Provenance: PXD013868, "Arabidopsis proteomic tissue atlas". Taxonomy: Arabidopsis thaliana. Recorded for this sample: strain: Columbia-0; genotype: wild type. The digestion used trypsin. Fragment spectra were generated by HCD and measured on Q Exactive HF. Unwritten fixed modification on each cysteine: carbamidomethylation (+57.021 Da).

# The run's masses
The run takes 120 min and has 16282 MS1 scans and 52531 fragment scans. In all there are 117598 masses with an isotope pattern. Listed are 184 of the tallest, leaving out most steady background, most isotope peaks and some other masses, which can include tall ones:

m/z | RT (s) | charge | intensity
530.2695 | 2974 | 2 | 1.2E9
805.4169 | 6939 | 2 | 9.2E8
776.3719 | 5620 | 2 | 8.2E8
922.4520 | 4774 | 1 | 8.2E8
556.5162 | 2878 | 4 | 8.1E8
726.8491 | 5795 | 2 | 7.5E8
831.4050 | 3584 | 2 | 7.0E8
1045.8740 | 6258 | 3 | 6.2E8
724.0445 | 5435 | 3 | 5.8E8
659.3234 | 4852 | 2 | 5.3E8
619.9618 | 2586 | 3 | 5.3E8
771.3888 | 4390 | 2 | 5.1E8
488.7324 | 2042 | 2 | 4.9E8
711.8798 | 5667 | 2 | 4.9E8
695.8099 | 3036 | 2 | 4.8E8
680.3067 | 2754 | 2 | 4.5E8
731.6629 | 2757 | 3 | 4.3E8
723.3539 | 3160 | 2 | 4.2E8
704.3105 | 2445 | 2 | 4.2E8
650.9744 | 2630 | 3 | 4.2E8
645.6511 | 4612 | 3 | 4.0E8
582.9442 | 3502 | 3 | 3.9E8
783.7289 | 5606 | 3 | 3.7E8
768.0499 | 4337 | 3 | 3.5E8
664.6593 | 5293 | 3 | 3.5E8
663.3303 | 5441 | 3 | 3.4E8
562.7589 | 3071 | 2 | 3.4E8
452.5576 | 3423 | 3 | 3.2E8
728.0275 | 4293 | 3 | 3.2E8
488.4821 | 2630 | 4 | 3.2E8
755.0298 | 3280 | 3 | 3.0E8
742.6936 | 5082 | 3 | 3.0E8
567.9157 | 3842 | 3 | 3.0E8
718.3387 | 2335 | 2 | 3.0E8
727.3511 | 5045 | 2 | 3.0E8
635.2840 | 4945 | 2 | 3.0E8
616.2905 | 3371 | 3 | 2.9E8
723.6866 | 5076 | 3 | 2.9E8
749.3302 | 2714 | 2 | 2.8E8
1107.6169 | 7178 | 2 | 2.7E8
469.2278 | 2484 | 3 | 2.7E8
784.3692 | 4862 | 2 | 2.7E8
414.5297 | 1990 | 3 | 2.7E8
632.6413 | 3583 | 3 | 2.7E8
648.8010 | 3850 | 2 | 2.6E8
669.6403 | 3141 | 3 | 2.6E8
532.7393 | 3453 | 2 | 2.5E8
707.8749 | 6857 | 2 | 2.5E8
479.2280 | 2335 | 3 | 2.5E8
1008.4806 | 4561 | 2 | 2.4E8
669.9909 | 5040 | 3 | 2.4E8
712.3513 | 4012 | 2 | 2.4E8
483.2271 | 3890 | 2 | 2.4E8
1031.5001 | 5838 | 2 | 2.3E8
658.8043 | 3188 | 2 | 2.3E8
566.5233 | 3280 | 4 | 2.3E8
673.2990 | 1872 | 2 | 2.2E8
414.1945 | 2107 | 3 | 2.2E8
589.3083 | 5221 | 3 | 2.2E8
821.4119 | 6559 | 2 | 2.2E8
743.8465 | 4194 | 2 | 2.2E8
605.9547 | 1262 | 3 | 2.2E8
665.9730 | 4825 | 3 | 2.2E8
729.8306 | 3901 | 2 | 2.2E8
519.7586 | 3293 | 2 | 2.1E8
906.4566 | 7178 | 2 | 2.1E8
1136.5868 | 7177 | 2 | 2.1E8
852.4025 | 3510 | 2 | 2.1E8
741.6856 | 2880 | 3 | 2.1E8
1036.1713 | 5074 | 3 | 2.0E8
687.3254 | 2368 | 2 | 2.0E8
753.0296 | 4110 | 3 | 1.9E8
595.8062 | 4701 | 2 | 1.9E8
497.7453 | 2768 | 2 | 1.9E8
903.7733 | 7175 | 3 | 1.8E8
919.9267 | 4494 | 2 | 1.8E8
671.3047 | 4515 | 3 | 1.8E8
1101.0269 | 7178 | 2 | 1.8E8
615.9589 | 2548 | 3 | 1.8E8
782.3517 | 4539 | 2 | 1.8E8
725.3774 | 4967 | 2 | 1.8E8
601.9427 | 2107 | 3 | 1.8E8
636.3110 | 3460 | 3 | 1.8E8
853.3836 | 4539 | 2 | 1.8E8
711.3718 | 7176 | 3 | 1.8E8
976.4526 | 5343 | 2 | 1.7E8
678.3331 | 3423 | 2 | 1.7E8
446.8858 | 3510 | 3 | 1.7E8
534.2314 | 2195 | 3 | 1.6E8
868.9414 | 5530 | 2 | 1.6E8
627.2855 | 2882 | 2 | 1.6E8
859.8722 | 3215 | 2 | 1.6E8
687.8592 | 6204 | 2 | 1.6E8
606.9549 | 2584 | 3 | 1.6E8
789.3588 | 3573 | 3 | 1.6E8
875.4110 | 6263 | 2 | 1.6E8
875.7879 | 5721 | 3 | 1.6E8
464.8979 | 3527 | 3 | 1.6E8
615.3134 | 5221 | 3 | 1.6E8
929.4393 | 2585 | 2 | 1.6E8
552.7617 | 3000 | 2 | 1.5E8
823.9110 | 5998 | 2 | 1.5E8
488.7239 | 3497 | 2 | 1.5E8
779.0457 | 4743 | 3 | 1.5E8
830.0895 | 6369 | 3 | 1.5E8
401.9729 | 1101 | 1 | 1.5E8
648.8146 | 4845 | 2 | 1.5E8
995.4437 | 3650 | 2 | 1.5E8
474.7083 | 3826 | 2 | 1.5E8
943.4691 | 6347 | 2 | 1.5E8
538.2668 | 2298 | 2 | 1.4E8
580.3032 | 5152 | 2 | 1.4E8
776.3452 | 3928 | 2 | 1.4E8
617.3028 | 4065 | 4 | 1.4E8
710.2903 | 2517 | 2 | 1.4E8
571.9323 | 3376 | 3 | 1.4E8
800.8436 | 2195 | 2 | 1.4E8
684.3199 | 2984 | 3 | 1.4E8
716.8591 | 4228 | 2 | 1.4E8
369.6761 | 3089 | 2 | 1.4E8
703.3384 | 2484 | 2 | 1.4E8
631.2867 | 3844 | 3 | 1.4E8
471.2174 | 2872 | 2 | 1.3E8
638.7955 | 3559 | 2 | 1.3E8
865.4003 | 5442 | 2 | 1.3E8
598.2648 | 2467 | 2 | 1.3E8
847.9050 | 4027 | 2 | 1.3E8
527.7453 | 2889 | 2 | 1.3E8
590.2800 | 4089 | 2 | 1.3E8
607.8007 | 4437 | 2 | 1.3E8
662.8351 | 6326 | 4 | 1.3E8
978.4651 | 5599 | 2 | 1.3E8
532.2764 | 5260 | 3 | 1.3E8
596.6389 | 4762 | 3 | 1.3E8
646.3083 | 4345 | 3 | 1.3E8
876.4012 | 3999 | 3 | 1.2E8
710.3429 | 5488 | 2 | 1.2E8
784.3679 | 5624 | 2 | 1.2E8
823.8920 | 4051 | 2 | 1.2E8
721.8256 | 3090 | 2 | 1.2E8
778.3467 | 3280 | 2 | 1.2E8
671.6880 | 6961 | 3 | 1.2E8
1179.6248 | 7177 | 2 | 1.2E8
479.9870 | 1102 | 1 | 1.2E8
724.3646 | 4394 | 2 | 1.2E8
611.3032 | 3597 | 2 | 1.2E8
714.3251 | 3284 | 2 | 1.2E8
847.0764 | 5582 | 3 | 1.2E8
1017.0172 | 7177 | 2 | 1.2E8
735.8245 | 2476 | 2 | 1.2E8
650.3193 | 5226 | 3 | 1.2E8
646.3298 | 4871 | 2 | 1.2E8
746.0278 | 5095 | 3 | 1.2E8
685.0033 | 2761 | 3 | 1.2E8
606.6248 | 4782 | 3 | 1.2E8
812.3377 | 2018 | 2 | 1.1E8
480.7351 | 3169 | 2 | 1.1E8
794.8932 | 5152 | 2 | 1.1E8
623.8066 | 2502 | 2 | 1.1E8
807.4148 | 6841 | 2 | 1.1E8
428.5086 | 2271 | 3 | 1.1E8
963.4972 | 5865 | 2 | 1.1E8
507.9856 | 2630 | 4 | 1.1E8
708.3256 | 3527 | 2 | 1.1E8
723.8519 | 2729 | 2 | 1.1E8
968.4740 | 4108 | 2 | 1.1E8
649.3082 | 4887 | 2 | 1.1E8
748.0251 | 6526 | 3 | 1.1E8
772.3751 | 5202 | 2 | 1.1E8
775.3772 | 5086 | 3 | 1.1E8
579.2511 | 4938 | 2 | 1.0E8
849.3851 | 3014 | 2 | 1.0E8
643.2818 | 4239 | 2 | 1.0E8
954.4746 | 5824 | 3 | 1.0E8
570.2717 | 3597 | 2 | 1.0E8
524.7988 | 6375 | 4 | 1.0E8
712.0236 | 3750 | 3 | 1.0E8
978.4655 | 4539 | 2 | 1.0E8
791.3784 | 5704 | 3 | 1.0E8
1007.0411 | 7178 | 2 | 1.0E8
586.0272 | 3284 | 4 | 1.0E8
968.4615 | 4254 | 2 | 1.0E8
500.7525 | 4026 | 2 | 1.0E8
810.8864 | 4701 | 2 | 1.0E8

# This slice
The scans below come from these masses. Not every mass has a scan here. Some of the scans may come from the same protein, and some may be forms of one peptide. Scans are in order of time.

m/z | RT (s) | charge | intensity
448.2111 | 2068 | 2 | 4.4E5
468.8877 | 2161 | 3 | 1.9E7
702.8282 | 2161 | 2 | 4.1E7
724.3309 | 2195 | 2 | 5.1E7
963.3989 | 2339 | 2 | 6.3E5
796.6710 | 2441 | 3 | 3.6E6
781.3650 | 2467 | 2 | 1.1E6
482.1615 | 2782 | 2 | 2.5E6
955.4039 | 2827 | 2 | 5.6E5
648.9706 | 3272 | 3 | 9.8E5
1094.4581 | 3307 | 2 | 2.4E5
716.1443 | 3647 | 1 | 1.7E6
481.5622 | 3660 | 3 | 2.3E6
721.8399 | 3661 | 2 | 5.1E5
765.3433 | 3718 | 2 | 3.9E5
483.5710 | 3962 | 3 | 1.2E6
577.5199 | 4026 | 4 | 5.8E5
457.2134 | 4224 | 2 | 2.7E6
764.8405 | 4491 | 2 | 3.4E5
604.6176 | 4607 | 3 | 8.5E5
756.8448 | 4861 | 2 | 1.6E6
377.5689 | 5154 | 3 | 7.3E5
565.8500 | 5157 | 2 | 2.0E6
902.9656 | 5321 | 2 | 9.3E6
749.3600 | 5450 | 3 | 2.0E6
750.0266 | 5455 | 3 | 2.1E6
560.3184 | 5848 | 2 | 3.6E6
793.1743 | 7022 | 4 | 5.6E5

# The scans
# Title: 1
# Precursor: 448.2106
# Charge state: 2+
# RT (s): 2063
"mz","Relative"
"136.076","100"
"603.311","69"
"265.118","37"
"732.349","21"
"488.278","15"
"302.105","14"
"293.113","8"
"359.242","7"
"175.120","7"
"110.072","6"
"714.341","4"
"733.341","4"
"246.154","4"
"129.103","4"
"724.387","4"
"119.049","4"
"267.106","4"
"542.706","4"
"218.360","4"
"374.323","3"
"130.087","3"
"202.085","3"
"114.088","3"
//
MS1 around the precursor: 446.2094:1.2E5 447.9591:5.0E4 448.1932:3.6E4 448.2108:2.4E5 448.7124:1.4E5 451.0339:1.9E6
Assignments: 175.120 -> y1; 246.154 -> y2; 359.242 -> y3; 488.278 -> y4; 603.311 -> y5; 732.349 -> y6; 293.113 -> b2; 714.341 -> y6-H2O; 265.118 -> a2; 136.076 -> immonium Y
Candidates:
1) YEDELAR (99%)

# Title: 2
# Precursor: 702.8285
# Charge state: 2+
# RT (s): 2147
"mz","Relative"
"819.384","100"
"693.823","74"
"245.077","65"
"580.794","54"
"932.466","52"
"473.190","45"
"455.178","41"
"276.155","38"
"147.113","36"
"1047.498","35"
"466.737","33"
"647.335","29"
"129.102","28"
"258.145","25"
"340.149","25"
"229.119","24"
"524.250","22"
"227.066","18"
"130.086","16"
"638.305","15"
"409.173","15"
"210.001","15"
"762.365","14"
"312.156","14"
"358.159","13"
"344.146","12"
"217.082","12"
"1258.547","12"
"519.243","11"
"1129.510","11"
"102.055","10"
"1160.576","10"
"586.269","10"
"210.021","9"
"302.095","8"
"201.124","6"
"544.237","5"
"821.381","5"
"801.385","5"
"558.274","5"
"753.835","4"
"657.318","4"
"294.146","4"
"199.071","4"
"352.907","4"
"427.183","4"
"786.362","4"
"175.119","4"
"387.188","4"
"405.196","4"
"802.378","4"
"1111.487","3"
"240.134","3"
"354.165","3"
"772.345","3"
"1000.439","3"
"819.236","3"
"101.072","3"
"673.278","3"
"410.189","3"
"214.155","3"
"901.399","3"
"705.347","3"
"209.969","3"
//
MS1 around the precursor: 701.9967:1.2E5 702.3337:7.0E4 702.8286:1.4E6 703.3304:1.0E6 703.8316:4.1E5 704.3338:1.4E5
Assignments: 147.113 -> y1; 276.155 -> y2; 405.196 -> y3; 519.243 -> y4; 647.335 -> y5; 762.365 -> y6; 819.384 -> y7; 410.189 -> y7²⁺; 932.466 -> y8; 466.737 -> y8²⁺; 1047.498 -> y9; 524.250 -> y9²⁺; 1160.576 -> y10; 580.794 -> y10²⁺; 638.305 -> y11²⁺; 245.077 -> b2; 358.159 -> b3; 473.190 -> b4; 586.269 -> b5; 1000.439 -> b9; 1129.510 -> b10; 1258.547 -> b11; 129.102 -> y1-H2O; 130.086 -> y1-NH3; 258.145 -> y2-H2O; 387.188 -> y3-H2O; 801.385 -> y7-H2O; 227.066 -> b2-H2O; 340.149 -> b3-H2O; 455.178 -> b4-H2O; 1111.487 -> b10-H2O; 102.055 -> a1; 217.082 -> a2; 558.274 -> a5; 693.823 -> precursor-H2O²⁺; 201.124 -> internal DL-CO; 229.119 -> internal DL; 344.146 -> internal DLD
Candidates:
1) EDLDLGDKNEEK (99%)

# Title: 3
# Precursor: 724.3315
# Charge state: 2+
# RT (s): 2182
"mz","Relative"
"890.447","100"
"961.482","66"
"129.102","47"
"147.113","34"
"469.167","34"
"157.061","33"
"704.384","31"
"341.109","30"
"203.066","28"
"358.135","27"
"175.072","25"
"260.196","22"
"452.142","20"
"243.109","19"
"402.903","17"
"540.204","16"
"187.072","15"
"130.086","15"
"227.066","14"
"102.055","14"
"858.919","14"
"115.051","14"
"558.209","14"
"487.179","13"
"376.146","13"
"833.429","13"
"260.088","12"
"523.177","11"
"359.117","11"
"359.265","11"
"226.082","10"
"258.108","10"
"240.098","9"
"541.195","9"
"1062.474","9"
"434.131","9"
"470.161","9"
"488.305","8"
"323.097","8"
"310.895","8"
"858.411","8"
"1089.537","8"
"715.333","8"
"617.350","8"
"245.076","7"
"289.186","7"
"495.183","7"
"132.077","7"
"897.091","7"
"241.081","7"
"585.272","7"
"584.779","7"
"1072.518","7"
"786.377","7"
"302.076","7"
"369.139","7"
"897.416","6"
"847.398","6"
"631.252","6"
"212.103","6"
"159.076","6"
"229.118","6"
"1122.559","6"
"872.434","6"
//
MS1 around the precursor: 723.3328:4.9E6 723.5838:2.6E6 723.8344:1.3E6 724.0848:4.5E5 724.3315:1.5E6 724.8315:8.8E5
Assignments: 147.113 -> y1; 260.196 -> y2; 359.265 -> y3; 488.305 -> y4; 617.350 -> y5; 704.384 -> y6; 833.429 -> y7; 890.447 -> y8; 961.482 -> y9; 1089.537 -> y10; 245.076 -> b2; 359.117 -> b3; 487.179 -> b4; 558.209 -> b5; 129.102 -> y1-H2O; 130.086 -> y1-NH3; 872.434 -> y8-H2O; 1072.518 -> y10-NH3; 227.066 -> b2-H2O; 341.109 -> b3-H2O; 469.167 -> b4-H2O; 540.204 -> b5-H2O; 541.195 -> b5-NH3; 102.055 -> a1; 715.333 -> precursor-H2O²⁺; 159.076 -> internal GE-CO; 187.072 -> internal GE; 229.118 -> internal EV; 240.098 -> internal AGE-H2O; 243.109 -> internal NQ; 258.108 -> internal AGE; 358.135 -> internal DNQ
Candidates:
1) EDNQAGESEEVIK (99%)

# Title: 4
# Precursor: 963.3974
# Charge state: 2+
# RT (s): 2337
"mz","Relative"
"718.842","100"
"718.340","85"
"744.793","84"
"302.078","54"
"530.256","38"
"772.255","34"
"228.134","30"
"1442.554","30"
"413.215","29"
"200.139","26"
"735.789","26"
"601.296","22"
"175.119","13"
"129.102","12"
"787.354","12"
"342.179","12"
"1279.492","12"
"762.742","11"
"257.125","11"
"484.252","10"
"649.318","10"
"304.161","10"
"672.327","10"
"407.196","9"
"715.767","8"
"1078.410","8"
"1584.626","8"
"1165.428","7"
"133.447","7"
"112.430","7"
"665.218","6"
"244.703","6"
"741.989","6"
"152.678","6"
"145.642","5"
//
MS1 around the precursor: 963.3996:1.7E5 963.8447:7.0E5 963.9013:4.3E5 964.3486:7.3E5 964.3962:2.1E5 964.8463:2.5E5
Assignments: 175.119 -> y1; 1078.410 -> y9; 1279.492 -> y11; 1442.554 -> y12; 1584.626 -> y14; 228.134 -> b2; 342.179 -> b3; 413.215 -> b4; 484.252 -> b5; 200.139 -> a2; 257.125 -> internal NAA
Candidates:
1) NINAAYNSNPN[Deamidated]DEDAM[Oxidation]R (50%)
2) NINAAYNSN[Deamidated]PNDEDAM[Oxidation]R (40%)
These differ only in where the modification sits.

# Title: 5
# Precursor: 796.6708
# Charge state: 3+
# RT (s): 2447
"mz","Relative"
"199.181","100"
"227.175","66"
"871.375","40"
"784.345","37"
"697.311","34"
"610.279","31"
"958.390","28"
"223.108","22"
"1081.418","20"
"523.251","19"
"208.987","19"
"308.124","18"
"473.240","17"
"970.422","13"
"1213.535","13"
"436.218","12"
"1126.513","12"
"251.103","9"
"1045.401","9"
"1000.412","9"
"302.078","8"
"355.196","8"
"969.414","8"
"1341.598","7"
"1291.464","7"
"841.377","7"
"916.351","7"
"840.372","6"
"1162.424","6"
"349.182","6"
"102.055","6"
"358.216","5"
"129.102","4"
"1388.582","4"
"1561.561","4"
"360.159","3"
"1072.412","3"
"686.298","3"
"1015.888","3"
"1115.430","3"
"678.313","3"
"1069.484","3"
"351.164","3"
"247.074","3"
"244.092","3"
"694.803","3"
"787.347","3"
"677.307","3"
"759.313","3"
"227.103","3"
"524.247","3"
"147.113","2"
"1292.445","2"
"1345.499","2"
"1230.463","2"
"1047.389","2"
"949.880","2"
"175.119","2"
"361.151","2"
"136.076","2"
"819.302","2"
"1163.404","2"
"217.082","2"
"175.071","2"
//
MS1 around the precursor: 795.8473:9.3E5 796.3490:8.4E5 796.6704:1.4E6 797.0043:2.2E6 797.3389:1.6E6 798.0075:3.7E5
Assignments: 175.119 -> y1; 349.182 -> y3; 436.218 -> y4; 523.251 -> y5; 610.279 -> y6; 697.311 -> y7; 784.345 -> y8; 871.375 -> y9; 1000.412 -> y10; 1115.430 -> y11; 1230.463 -> y12; 1345.499 -> y13; 1561.561 -> y15; 958.390 -> y18²⁺; 1015.888 -> y19²⁺; 1081.418 -> y20²⁺; 227.175 -> b2; 358.216 -> b3; 473.240 -> b4; 1388.582 -> b12; 694.803 -> b12²⁺; 759.313 -> b13²⁺; 949.880 -> y18-NH3²⁺; 1072.412 -> y20-H2O²⁺; 686.298 -> b12-NH3²⁺; 199.181 -> a2; 175.071 -> internal SS; 217.082 -> internal SE; 227.103 -> internal PE; 247.074 -> internal MD; 355.196 -> internal PEK; 360.159 -> internal IMD; 102.055 -> immonium E
Candidates:
1) IIMDPEKSEDDDESSSSSSSSR (99%)

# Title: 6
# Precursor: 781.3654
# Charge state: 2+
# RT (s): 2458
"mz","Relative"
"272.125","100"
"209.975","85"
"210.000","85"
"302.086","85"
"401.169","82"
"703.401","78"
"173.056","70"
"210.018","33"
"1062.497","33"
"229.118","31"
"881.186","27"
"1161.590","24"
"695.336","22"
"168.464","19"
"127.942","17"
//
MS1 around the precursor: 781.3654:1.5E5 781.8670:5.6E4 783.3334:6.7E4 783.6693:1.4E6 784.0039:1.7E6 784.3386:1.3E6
Assignments: 703.401 -> y6; 1062.497 -> y9; 695.336 -> y12²⁺; 173.056 -> b1; 272.125 -> b2; 401.169 -> b3; 229.118 -> internal VE
Candidates:
1) [Carbamyl]-EVEVEDDPTETKK (40%)

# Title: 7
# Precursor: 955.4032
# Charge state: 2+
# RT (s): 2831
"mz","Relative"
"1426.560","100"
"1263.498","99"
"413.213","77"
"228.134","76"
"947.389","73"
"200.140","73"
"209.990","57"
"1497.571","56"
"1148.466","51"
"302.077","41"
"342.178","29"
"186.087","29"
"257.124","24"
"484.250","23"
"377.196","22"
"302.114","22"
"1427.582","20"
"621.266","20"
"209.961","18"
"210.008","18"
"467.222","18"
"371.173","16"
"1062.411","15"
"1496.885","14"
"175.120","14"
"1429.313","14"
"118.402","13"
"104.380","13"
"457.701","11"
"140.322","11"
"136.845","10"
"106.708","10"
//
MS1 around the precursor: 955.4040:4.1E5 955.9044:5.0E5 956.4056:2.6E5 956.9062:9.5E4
Assignments: 175.120 -> y1; 377.196 -> y3; 621.266 -> y5; 947.389 -> y8; 1148.466 -> y10; 1263.498 -> y11; 1426.560 -> y12; 1497.571 -> y13; 228.134 -> b2; 342.178 -> b3; 413.213 -> b4; 484.250 -> b5; 467.222 -> b5-NH3; 200.140 -> a2; 186.087 -> internal NA; 257.124 -> internal NAA
Candidates:
1) NINAAYN[Deamidated]SNPNDEDAMR (85%)
2) NINAAYNSN[Deamidated]PNDEDAMR (15%)
These differ only in where the modification sits.

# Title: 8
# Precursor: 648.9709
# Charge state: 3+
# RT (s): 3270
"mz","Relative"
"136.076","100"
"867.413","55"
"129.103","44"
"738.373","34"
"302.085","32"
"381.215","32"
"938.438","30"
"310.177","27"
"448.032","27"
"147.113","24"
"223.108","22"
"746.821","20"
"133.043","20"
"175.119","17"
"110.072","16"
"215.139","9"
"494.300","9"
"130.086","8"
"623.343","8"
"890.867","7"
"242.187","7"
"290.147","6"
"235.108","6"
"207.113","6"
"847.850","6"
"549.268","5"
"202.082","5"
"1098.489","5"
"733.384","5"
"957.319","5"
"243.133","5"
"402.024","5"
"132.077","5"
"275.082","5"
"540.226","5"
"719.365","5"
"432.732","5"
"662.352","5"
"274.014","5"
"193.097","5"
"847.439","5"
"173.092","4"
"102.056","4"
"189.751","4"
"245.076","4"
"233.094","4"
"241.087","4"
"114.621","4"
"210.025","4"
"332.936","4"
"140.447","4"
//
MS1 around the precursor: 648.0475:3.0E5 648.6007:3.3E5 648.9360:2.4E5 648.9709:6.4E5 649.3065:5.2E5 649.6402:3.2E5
Assignments: 147.113 -> y1; 310.177 -> y2; 381.215 -> y3; 494.300 -> y4; 623.343 -> y5; 738.373 -> y6; 867.413 -> y7; 938.438 -> y8; 1098.489 -> y9; 242.187 -> b2; 662.352 -> b5; 733.384 -> b6; 847.439 -> b7; 129.103 -> y1-H2O; 130.086 -> y1-NH3; 207.113 -> internal YA-CO; 215.139 -> internal EI-CO; 235.108 -> internal YA; 243.133 -> internal EI; 245.076 -> internal ED; 275.082 -> internal NC; 549.268 -> internal KEQY; 102.056 -> immonium E; 133.043 -> immonium C(cam); 136.076 -> immonium Y
Candidates:
1) LKEQYANCAEDEIAYK (99%)

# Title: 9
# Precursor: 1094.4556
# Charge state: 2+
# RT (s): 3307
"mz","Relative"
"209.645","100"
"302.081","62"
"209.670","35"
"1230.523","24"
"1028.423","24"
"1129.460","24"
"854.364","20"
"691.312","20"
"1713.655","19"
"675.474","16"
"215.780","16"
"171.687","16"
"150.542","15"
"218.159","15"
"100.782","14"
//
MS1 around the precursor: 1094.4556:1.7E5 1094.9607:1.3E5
Assignments: 854.364 -> y8; 1028.423 -> y10; 1129.460 -> y11; 1230.523 -> y12
Candidates:
1) AYDYEDSLTTSSGTTM[Oxidation]EGSR isolated at M+1 (60%)

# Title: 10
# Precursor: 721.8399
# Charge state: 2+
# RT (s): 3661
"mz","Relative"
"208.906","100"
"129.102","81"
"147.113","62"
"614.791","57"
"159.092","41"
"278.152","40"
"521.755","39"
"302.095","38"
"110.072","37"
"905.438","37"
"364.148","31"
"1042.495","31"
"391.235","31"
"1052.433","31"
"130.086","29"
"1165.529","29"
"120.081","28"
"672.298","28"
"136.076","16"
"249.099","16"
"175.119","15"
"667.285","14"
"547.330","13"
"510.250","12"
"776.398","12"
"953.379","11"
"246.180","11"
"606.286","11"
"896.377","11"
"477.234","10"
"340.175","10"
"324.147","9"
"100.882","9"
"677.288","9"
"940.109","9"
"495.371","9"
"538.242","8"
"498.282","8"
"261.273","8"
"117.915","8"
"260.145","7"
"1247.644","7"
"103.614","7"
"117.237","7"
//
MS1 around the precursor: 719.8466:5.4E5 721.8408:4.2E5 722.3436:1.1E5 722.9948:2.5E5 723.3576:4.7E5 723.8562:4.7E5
Assignments: 147.113 -> y1; 278.152 -> y2; 391.235 -> y3; 547.330 -> y5; 776.398 -> y7; 905.438 -> y8; 1042.495 -> y9; 521.755 -> y9²⁺; 614.791 -> y10²⁺; 672.298 -> y11²⁺; 538.242 -> b4; 667.285 -> b5; 953.379 -> b8; 1052.433 -> b9; 1165.529 -> b10; 129.102 -> y1-H2O; 130.086 -> y1-NH3; 260.145 -> y2-H2O; 606.286 -> y10-NH3²⁺; 510.250 -> a4; 324.147 -> internal WH; 110.072 -> immonium H; 159.092 -> immonium W
Candidates:
1) VDWHENDGVLMK (99%)

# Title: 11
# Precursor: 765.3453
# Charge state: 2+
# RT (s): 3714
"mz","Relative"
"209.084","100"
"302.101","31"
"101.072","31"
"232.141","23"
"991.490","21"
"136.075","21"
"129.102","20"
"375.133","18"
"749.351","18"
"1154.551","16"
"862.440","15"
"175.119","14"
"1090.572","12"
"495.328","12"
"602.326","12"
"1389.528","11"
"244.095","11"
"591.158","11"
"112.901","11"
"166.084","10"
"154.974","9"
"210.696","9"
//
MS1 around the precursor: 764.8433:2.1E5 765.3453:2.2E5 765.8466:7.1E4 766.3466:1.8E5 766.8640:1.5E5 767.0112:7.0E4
Assignments: 175.119 -> y1; 232.141 -> y2; 602.326 -> y5; 749.351 -> y6; 862.440 -> y7; 991.490 -> y8; 1154.551 -> y9; 375.133 -> b3; 101.072 -> immonium Q; 136.075 -> immonium Y
Candidates:
1) MDQYELM[Oxidation]EQIGR isolated at M+1 (99%)

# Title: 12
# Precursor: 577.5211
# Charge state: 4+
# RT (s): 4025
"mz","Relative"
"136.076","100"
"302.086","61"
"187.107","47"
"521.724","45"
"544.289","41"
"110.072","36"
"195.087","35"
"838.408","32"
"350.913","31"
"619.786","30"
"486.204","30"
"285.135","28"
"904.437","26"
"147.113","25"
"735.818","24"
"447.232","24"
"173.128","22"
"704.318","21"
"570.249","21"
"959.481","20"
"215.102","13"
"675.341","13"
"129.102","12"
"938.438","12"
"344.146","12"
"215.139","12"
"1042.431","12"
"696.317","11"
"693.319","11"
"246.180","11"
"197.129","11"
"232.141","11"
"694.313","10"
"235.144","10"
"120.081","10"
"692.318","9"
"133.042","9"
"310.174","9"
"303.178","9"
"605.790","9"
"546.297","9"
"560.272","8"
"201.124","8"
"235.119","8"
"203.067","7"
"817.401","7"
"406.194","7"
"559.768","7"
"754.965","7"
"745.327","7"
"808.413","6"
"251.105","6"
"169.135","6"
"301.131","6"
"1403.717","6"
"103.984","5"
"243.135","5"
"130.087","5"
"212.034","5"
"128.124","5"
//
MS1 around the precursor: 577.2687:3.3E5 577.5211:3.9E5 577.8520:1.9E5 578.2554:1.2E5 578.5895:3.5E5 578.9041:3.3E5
Assignments: 147.113 -> y1; 310.174 -> y2; 447.232 -> y3; 544.289 -> y4; 704.318 -> y5; 817.401 -> y6; 904.437 -> y7; 285.135 -> b2; 486.204 -> b8²⁺; 1042.431 -> b9; 521.724 -> b9²⁺; 570.249 -> b10²⁺; 619.786 -> b11²⁺; 129.102 -> y1-H2O; 130.087 -> y1-NH3; 344.146 -> y5-NH3²⁺; 692.318 -> b12-H2O²⁺; 735.818 -> b13-H2O²⁺; 169.135 -> internal PV-CO; 173.128 -> internal SI-CO; 195.087 -> internal GH; 197.129 -> internal PV; 201.124 -> internal SI; 235.119 -> internal PH; 301.131 -> internal HY; 110.072 -> immonium H; 120.081 -> immonium F; 133.042 -> immonium C(cam); 136.076 -> immonium Y
Candidates:
1) HFTFEGHDAPVYSICPHYK isolated at M+2 (99%)

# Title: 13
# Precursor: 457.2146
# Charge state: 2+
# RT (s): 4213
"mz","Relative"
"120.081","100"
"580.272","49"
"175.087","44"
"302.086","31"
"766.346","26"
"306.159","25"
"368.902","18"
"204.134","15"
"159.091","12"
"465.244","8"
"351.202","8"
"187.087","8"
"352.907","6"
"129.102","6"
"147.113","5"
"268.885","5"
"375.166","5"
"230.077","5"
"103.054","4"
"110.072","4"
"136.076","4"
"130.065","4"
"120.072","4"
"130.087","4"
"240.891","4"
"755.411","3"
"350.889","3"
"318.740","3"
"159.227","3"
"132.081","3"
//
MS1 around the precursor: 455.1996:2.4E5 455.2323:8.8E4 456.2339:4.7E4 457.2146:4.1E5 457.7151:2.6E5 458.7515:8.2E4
Assignments: 147.113 -> y1; 204.134 -> y2; 351.202 -> y3; 465.244 -> y4; 580.272 -> y5; 766.346 -> y6; 129.102 -> y1-H2O; 130.087 -> y1-NH3; 375.166 -> y6-NH3²⁺; 306.159 -> a2; 230.077 -> internal DN; 120.081 -> immonium F; 159.091 -> immonium W
Candidates:
1) FWDNFGK (99%)

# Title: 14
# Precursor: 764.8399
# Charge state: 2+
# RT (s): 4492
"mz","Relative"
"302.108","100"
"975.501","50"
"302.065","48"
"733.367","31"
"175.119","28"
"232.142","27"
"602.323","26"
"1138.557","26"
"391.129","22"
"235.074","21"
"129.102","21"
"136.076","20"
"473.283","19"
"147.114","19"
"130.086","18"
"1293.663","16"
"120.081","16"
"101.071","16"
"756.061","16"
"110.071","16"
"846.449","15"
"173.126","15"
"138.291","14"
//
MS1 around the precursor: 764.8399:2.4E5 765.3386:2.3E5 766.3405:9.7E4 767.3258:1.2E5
Assignments: 175.119 -> y1; 232.142 -> y2; 473.283 -> y4; 602.323 -> y5; 733.367 -> y6; 846.449 -> y7; 975.501 -> y8; 1138.557 -> y9; 391.129 -> b3; 235.074 -> a2; 101.071 -> immonium Q; 136.076 -> immonium Y
Candidates:
1) M[Oxidation]DQYELMEQIGR (99%)

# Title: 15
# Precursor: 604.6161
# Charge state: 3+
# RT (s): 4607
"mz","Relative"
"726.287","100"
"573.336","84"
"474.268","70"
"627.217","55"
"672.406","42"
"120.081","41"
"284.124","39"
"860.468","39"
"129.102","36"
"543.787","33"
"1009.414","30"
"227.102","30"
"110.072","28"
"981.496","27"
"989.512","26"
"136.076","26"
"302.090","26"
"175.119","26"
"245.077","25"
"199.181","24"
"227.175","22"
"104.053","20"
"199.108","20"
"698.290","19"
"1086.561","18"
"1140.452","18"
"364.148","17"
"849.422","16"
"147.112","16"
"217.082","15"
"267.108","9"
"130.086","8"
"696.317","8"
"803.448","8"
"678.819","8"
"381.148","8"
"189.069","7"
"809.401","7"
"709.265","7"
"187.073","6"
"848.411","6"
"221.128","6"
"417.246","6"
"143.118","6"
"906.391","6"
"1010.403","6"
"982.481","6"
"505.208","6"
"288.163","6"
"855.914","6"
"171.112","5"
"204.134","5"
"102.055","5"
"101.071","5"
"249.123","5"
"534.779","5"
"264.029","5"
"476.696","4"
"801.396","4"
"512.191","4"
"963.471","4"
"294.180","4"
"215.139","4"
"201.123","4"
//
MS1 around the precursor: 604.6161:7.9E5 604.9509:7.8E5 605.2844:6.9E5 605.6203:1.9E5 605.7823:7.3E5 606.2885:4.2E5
Assignments: 175.119 -> y1; 417.246 -> y3; 474.268 -> y4; 573.336 -> y5; 672.406 -> y6; 803.448 -> y7; 860.468 -> y8; 989.512 -> y9; 1086.561 -> y10; 543.787 -> y10²⁺; 267.108 -> b2; 381.148 -> b3; 512.191 -> b4; 627.217 -> b5; 726.287 -> b6; 476.696 -> b8²⁺; 1009.414 -> b9; 505.208 -> b9²⁺; 1140.452 -> b10; 534.779 -> y10-H2O²⁺; 709.265 -> b6-NH3; 698.290 -> a6; 143.118 -> internal GL-CO; 171.112 -> internal GL; 187.073 -> internal EG; 189.069 -> internal GM; 199.108 -> internal PE-CO; 227.102 -> internal PE; 284.124 -> internal PEG; 102.055 -> immonium E; 104.053 -> immonium M; 110.072 -> immonium H
Candidates:
1) HENMDVPEGMVVGLER (99%)

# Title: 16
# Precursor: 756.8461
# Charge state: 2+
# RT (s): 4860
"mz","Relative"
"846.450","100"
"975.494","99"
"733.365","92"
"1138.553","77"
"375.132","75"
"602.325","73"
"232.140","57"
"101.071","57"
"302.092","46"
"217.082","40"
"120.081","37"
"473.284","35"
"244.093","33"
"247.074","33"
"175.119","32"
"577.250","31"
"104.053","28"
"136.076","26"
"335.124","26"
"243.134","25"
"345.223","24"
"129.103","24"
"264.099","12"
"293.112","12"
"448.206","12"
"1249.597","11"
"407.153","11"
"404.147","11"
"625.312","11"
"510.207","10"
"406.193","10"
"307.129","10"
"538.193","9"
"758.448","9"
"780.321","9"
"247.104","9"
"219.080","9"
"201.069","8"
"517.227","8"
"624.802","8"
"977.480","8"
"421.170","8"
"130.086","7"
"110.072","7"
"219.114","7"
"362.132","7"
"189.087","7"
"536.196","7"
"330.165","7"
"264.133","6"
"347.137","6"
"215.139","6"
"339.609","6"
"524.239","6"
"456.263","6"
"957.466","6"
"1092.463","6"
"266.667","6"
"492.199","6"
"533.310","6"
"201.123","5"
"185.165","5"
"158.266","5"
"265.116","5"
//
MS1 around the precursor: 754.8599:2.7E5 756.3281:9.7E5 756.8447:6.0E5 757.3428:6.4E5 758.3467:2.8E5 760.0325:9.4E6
Against scan 14, the neutral mass is about 15.99 Da lighter. Shared peaks include scan 14's y1, y2, y4, y5, y6, y7, y8 and y9. Moved by the same mass: scan 14's b3 to 375.132.
Assignments: 175.119 -> y1; 232.140 -> y2; 345.223 -> y3; 473.284 -> y4; 602.325 -> y5; 733.365 -> y6; 846.450 -> y7; 975.494 -> y8; 1138.553 -> y9; 247.074 -> b2; 375.132 -> b3; 538.193 -> b4; 780.321 -> b6; 1249.597 -> y10-NH3; 624.802 -> y10-H2O²⁺; 219.080 -> a2; 347.137 -> a3; 215.139 -> internal EL-CO; 243.134 -> internal EL; 244.093 -> internal DQ; 265.116 -> internal YE-CO; 293.112 -> internal YE; 406.193 -> internal YEL; 407.153 -> internal DQY; 421.170 -> internal QYE; 536.196 -> internal DQYE; 101.071 -> immonium Q; 104.053 -> immonium M; 136.076 -> immonium Y
Candidates:
1) MDQYELMEQIGR (99%)

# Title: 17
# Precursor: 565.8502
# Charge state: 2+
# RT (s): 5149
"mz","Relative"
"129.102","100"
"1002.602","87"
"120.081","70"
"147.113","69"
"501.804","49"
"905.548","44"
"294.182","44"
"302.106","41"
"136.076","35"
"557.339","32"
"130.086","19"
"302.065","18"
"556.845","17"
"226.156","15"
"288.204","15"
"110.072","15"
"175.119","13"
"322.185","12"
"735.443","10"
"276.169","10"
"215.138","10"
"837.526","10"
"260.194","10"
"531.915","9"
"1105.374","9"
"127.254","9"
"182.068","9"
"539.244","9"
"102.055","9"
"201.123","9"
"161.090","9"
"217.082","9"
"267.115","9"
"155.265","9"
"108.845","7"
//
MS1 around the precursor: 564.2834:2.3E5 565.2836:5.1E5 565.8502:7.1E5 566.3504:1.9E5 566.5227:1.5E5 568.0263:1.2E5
Assignments: 147.113 -> y1; 294.182 -> y2; 735.443 -> y6; 905.548 -> y8; 1002.602 -> y9; 501.804 -> y9²⁺; 226.156 -> b2; 837.526 -> b8; 129.102 -> y1-H2O; 130.086 -> y1-NH3; 556.845 -> precursor-H2O²⁺; 557.339 -> precursor-NH3²⁺; 201.123 -> internal SL; 120.081 -> immonium F
Candidates:
1) KPGLLQSLFK (98%)

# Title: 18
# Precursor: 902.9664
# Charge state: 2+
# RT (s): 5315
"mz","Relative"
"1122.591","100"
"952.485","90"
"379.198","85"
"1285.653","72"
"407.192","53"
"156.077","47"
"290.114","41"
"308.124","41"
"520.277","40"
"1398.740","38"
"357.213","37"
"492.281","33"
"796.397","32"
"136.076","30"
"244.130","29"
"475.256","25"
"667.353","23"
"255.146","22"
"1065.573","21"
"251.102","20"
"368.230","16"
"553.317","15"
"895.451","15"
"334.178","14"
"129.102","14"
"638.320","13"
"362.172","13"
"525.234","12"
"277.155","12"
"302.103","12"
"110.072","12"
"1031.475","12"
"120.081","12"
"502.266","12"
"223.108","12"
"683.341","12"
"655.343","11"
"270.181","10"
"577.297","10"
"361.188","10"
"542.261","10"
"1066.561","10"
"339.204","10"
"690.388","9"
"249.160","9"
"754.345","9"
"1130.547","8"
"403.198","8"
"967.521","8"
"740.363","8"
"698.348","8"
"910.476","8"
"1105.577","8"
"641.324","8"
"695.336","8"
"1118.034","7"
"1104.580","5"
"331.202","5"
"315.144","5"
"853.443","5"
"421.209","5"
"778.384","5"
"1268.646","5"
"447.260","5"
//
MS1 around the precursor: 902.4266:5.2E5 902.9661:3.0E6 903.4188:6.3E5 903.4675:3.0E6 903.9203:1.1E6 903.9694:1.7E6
Assignments: 156.077 -> y1; 255.146 -> y2; 368.230 -> y3; 667.353 -> y6; 796.397 -> y7; 952.485 -> y9; 1065.573 -> y10; 1122.591 -> y11; 1285.653 -> y12; 1398.740 -> y13; 251.102 -> b2; 308.124 -> b3; 407.192 -> b4; 520.277 -> b5; 683.341 -> b6; 740.363 -> b7; 853.443 -> b8; 910.476 -> b9; 778.384 -> y7-H2O; 1104.580 -> y11-H2O; 290.114 -> b3-H2O; 502.266 -> b5-H2O; 223.108 -> a2; 379.198 -> a4; 492.281 -> a5; 655.343 -> a6; 244.130 -> internal SGV; 249.160 -> internal LY-CO; 270.181 -> internal GVL; 277.155 -> internal LY; 334.178 -> internal LYG; 357.213 -> internal SGVL; 447.260 -> internal LYGL; 110.072 -> immonium H; 136.076 -> immonium Y
Candidates:
1) YSGVLYGLGVENGQIVH (99%)

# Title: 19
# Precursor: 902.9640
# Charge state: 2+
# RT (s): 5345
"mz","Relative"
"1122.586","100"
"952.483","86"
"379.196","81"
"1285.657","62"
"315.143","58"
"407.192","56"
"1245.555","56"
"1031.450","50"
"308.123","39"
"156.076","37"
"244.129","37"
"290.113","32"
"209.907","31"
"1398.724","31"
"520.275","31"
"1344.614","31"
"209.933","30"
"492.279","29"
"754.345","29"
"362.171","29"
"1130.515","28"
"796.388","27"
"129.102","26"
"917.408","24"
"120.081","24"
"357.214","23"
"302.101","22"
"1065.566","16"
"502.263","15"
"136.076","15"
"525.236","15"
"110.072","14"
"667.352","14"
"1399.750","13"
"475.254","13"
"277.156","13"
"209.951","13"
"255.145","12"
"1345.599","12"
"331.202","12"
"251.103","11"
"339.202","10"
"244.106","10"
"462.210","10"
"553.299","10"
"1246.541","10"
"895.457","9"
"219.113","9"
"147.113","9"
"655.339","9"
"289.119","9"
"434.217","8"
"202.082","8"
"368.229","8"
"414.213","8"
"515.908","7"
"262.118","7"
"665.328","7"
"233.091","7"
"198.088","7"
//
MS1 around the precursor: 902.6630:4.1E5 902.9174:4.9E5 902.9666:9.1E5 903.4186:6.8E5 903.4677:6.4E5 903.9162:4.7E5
Same precursor as scan 18. Recurring here: scan 18's y3, y6, y7, y9, y10, y11, y12 and y13.
Assignments: 156.076 -> y1; 255.145 -> y2; 368.229 -> y3; 667.352 -> y6; 796.388 -> y7; 895.457 -> y8; 952.483 -> y9; 1065.566 -> y10; 1122.586 -> y11; 1285.657 -> y12; 1398.724 -> y13; 251.103 -> b2; 308.123 -> b3; 407.192 -> b4; 520.275 -> b5; 233.091 -> b2-H2O; 290.113 -> b3-H2O; 502.263 -> b5-H2O; 665.328 -> b6-H2O; 379.196 -> a4; 492.279 -> a5; 244.129 -> internal SGV; 277.156 -> internal LY; 357.214 -> internal SGVL; 110.072 -> immonium H; 136.076 -> immonium Y
Candidates:
1) YSGVLYGLGVENGQIVH (99%)
Another precursor seems to contribute: GWAFVDVNYGGSTGYGR, 2+, precursor 903.42. Ions: 244.106 -> b2; 315.143 -> b3; 462.210 -> b4; 754.345 -> y8; 917.408 -> y9; 1031.450 -> y10; 1130.515 -> y11; 1245.555 -> y12; 1344.614 -> y13

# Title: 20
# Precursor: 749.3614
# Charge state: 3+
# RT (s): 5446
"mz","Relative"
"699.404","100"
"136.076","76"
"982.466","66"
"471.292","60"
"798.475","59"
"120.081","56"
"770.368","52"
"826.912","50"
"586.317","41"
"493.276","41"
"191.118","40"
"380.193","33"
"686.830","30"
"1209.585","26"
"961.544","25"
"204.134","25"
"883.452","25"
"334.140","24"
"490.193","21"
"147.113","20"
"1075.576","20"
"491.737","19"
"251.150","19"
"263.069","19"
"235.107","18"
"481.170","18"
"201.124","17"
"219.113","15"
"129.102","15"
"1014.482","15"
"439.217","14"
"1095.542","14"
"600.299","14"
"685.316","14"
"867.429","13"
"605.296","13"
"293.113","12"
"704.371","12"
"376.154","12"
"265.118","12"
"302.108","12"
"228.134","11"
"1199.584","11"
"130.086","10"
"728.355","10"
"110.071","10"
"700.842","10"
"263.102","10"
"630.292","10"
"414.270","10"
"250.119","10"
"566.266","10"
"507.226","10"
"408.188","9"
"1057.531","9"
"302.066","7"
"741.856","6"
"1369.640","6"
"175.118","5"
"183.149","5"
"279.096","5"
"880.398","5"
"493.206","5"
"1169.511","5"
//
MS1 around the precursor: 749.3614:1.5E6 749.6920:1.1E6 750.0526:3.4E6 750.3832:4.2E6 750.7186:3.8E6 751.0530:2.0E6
Assignments: 147.113 -> y1; 439.217 -> y3; 1169.511 -> y9; 685.316 -> y11²⁺; 741.856 -> y12²⁺; 770.368 -> y13²⁺; 826.912 -> y14²⁺; 883.452 -> y15²⁺; 1014.482 -> y17²⁺; 219.113 -> b2; 334.140 -> b3; 481.170 -> b4; 129.102 -> y1-H2O; 130.086 -> y1-NH3; 191.118 -> a2; 376.154 -> internal DM[Oxidation]I; 120.081 -> immonium F; 136.076 -> immonium Y
Candidates:
1) AFDM[Oxidation]ILGISLSENREDYEK (99%)

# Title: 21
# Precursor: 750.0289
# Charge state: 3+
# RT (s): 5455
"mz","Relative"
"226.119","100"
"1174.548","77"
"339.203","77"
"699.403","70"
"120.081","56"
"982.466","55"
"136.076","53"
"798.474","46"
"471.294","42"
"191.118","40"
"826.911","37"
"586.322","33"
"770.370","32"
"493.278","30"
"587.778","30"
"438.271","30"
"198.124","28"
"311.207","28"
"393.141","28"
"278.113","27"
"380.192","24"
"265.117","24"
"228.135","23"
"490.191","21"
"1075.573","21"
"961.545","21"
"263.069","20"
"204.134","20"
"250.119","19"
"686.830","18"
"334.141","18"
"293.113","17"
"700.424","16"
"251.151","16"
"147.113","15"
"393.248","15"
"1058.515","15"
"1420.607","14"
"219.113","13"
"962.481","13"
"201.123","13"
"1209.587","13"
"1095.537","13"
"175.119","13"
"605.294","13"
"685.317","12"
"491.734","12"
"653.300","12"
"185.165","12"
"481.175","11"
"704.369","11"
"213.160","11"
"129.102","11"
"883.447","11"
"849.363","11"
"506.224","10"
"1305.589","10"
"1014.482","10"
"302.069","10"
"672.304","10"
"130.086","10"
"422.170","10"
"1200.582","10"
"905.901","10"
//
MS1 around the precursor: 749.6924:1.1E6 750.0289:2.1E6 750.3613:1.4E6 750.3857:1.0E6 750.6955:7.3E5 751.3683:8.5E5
Assignments: 147.113 -> y1; 685.317 -> y11²⁺; 770.370 -> y13²⁺; 826.911 -> y14²⁺; 883.447 -> y15²⁺; 1014.482 -> y17²⁺; 219.113 -> b2; 334.141 -> b3; 481.175 -> b4; 129.102 -> y1-H2O; 130.086 -> y1-NH3; 191.118 -> a2; 120.081 -> immonium F; 136.076 -> immonium Y
Candidates:
1) AFDM[Oxidation]ILGISLSENREDYEK isolated at M+2 (90%)

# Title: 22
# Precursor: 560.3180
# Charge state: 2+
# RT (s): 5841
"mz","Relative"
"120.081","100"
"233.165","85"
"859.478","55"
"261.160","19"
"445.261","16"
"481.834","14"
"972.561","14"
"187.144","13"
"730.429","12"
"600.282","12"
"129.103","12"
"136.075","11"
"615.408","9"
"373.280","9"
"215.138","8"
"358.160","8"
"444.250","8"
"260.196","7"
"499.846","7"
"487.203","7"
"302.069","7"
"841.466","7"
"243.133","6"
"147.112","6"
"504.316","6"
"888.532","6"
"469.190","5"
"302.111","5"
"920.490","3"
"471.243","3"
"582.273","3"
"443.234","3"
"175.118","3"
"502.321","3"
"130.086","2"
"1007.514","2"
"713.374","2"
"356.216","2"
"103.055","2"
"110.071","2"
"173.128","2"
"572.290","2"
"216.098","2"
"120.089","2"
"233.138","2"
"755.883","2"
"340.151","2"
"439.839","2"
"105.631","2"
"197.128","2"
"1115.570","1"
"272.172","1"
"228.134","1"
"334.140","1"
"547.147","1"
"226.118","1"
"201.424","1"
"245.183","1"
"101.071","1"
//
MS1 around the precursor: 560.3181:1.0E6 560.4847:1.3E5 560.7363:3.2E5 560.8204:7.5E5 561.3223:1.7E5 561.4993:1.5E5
Assignments: 147.112 -> y1; 260.196 -> y2; 373.280 -> y3; 502.321 -> y4; 615.408 -> y5; 730.429 -> y6; 859.478 -> y7; 972.561 -> y8; 261.160 -> b2; 129.103 -> y1-H2O; 130.086 -> y1-NH3; 841.466 -> y7-H2O; 233.165 -> a2; 215.138 -> internal LE-CO; 243.133 -> internal LE; 340.151 -> internal LED-H2O; 356.216 -> internal LEL; 358.160 -> internal LED; 471.243 -> internal LEDL; 487.203 -> internal EDLE; 120.081 -> immonium F
Candidates:
1) FLEDLELLK (99%)

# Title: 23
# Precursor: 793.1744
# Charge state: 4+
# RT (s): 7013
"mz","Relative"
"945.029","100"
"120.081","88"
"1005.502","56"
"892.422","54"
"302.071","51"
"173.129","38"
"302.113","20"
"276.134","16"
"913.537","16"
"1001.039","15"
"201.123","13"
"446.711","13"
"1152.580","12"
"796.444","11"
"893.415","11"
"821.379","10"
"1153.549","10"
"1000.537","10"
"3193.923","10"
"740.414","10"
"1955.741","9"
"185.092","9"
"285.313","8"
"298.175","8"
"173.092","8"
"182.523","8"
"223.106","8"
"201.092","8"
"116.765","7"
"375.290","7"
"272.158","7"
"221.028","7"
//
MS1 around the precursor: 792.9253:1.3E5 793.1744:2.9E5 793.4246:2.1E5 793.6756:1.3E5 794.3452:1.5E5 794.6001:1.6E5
Assignments: 796.444 -> y14²⁺; 945.029 -> y17²⁺; 821.379 -> b7; 892.422 -> b8; 446.711 -> b8²⁺; 1005.502 -> b9; 1000.537 -> y18-NH3²⁺; 173.129 -> internal SI-CO; 185.092 -> internal PS; 201.123 -> internal SI; 276.134 -> internal FQ; 298.175 -> internal PSI; 120.081 -> immonium F; 1001.039 -> y18-NH3²⁺ iso1
Candidates:
1) ERYSVGEALFQPSILGLEEHGIVEQLVR isolated at M+1 (90%)

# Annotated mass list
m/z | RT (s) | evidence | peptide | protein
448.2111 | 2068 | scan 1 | YEDELAR | hypothetical protein (A0A7G2F8C9)
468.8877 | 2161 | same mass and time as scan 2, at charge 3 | EDLDLGDKNEEK | HSP90-6
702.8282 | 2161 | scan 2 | EDLDLGDKNEEK | HSP90-6
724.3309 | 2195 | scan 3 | EDNQAGESEEVIK | STL2P
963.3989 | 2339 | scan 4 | NINAAYNSNPN[Deamidated]DEDAM[Oxidation]R (site uncertain) | HSP90-6
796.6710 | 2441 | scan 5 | IIMDPEKSEDDDESSSSSSSSR | STL2P
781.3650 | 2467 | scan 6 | [Carbamyl]-EVEVEDDPTETKK (only a guess) | HSP90-6, if the peptide is right
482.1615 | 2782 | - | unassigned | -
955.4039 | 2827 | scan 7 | NINAAYN[Deamidated]SNPNDEDAMR (site uncertain) | HSP90-6
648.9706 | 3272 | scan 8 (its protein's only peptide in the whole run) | LKEQYANCAEDEIAYK | ARP7 (rests on one peptide)
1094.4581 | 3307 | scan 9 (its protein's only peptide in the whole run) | AYDYEDSLTTSSGTTM[Oxidation]EGSR isolated at M+1 (uncertain) | TRM26, if the peptide is right (rests on one peptide)
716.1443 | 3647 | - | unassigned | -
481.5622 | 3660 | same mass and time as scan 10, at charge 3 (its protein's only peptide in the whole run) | VDWHENDGVLMK | At5g04060 (rests on one peptide)
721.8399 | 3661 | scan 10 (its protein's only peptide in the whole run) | VDWHENDGVLMK | At5g04060 (rests on one peptide)
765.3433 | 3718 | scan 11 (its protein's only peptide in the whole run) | MDQYELM[Oxidation]EQIGR isolated at M+1 | NEK5 (rests on one peptide)
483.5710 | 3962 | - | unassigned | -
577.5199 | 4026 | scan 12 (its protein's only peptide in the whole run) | HFTFEGHDAPVYSICPHYK isolated at M+2 | TPR3 (rests on one peptide)
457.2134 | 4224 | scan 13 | FWDNFGK | HSP90-6
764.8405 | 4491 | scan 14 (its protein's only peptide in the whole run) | M[Oxidation]DQYELMEQIGR | NEK5 (rests on one peptide)
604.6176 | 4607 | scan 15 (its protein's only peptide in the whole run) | HENMDVPEGMVVGLER | KOC1 (rests on one peptide)
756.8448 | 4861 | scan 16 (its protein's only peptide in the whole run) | MDQYELMEQIGR | NEK5 (rests on one peptide)
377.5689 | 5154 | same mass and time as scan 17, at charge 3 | KPGLLQSLFK | hypothetical protein (A0A7G2F8C9)
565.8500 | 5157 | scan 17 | KPGLLQSLFK | hypothetical protein (A0A7G2F8C9)
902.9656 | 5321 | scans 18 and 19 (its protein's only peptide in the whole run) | YSGVLYGLGVENGQIVH | CAF1-7 (rests on one peptide)
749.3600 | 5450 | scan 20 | AFDM[Oxidation]ILGISLSENREDYEK | HSP90-6
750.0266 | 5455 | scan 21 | AFDM[Oxidation]ILGISLSENREDYEK isolated at M+2 | HSP90-6
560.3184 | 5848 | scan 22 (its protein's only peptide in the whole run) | FLEDLELLK | GTE9 (rests on one peptide)
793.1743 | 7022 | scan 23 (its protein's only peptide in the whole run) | ERYSVGEALFQPSILGLEEHGIVEQLVR isolated at M+1 | ARP7 (rests on one peptide)

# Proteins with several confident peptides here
- Scans 1 and 17: 2 peptides of hypothetical protein (AT9943_LOCUS19349, A0A7G2F8C9). These scans cover residues 176-182 and 561-570 of its 652 residues.
- Scans 2, 4, 7, 13, 20 and 21: 4 peptides of Heat shock protein 90-6, mitochondrial (HSP90-6, F4JFN3). These scans cover residues 484-509, 613-624 and 709-725 of its 799 residues. Scan 6 may belong here too.
- Scans 3 and 5: 2 peptides of SEC12-like protein 2 (STL2P, Q39221). These scans cover residues 36-57 and 136-148 of its 393 residues.
- Scans 8 and 23: 2 peptides of Actin-related protein 7 (ARP7, Q8L4Y5). These scans cover residues 198-213 and 236-263 of its 363 residues.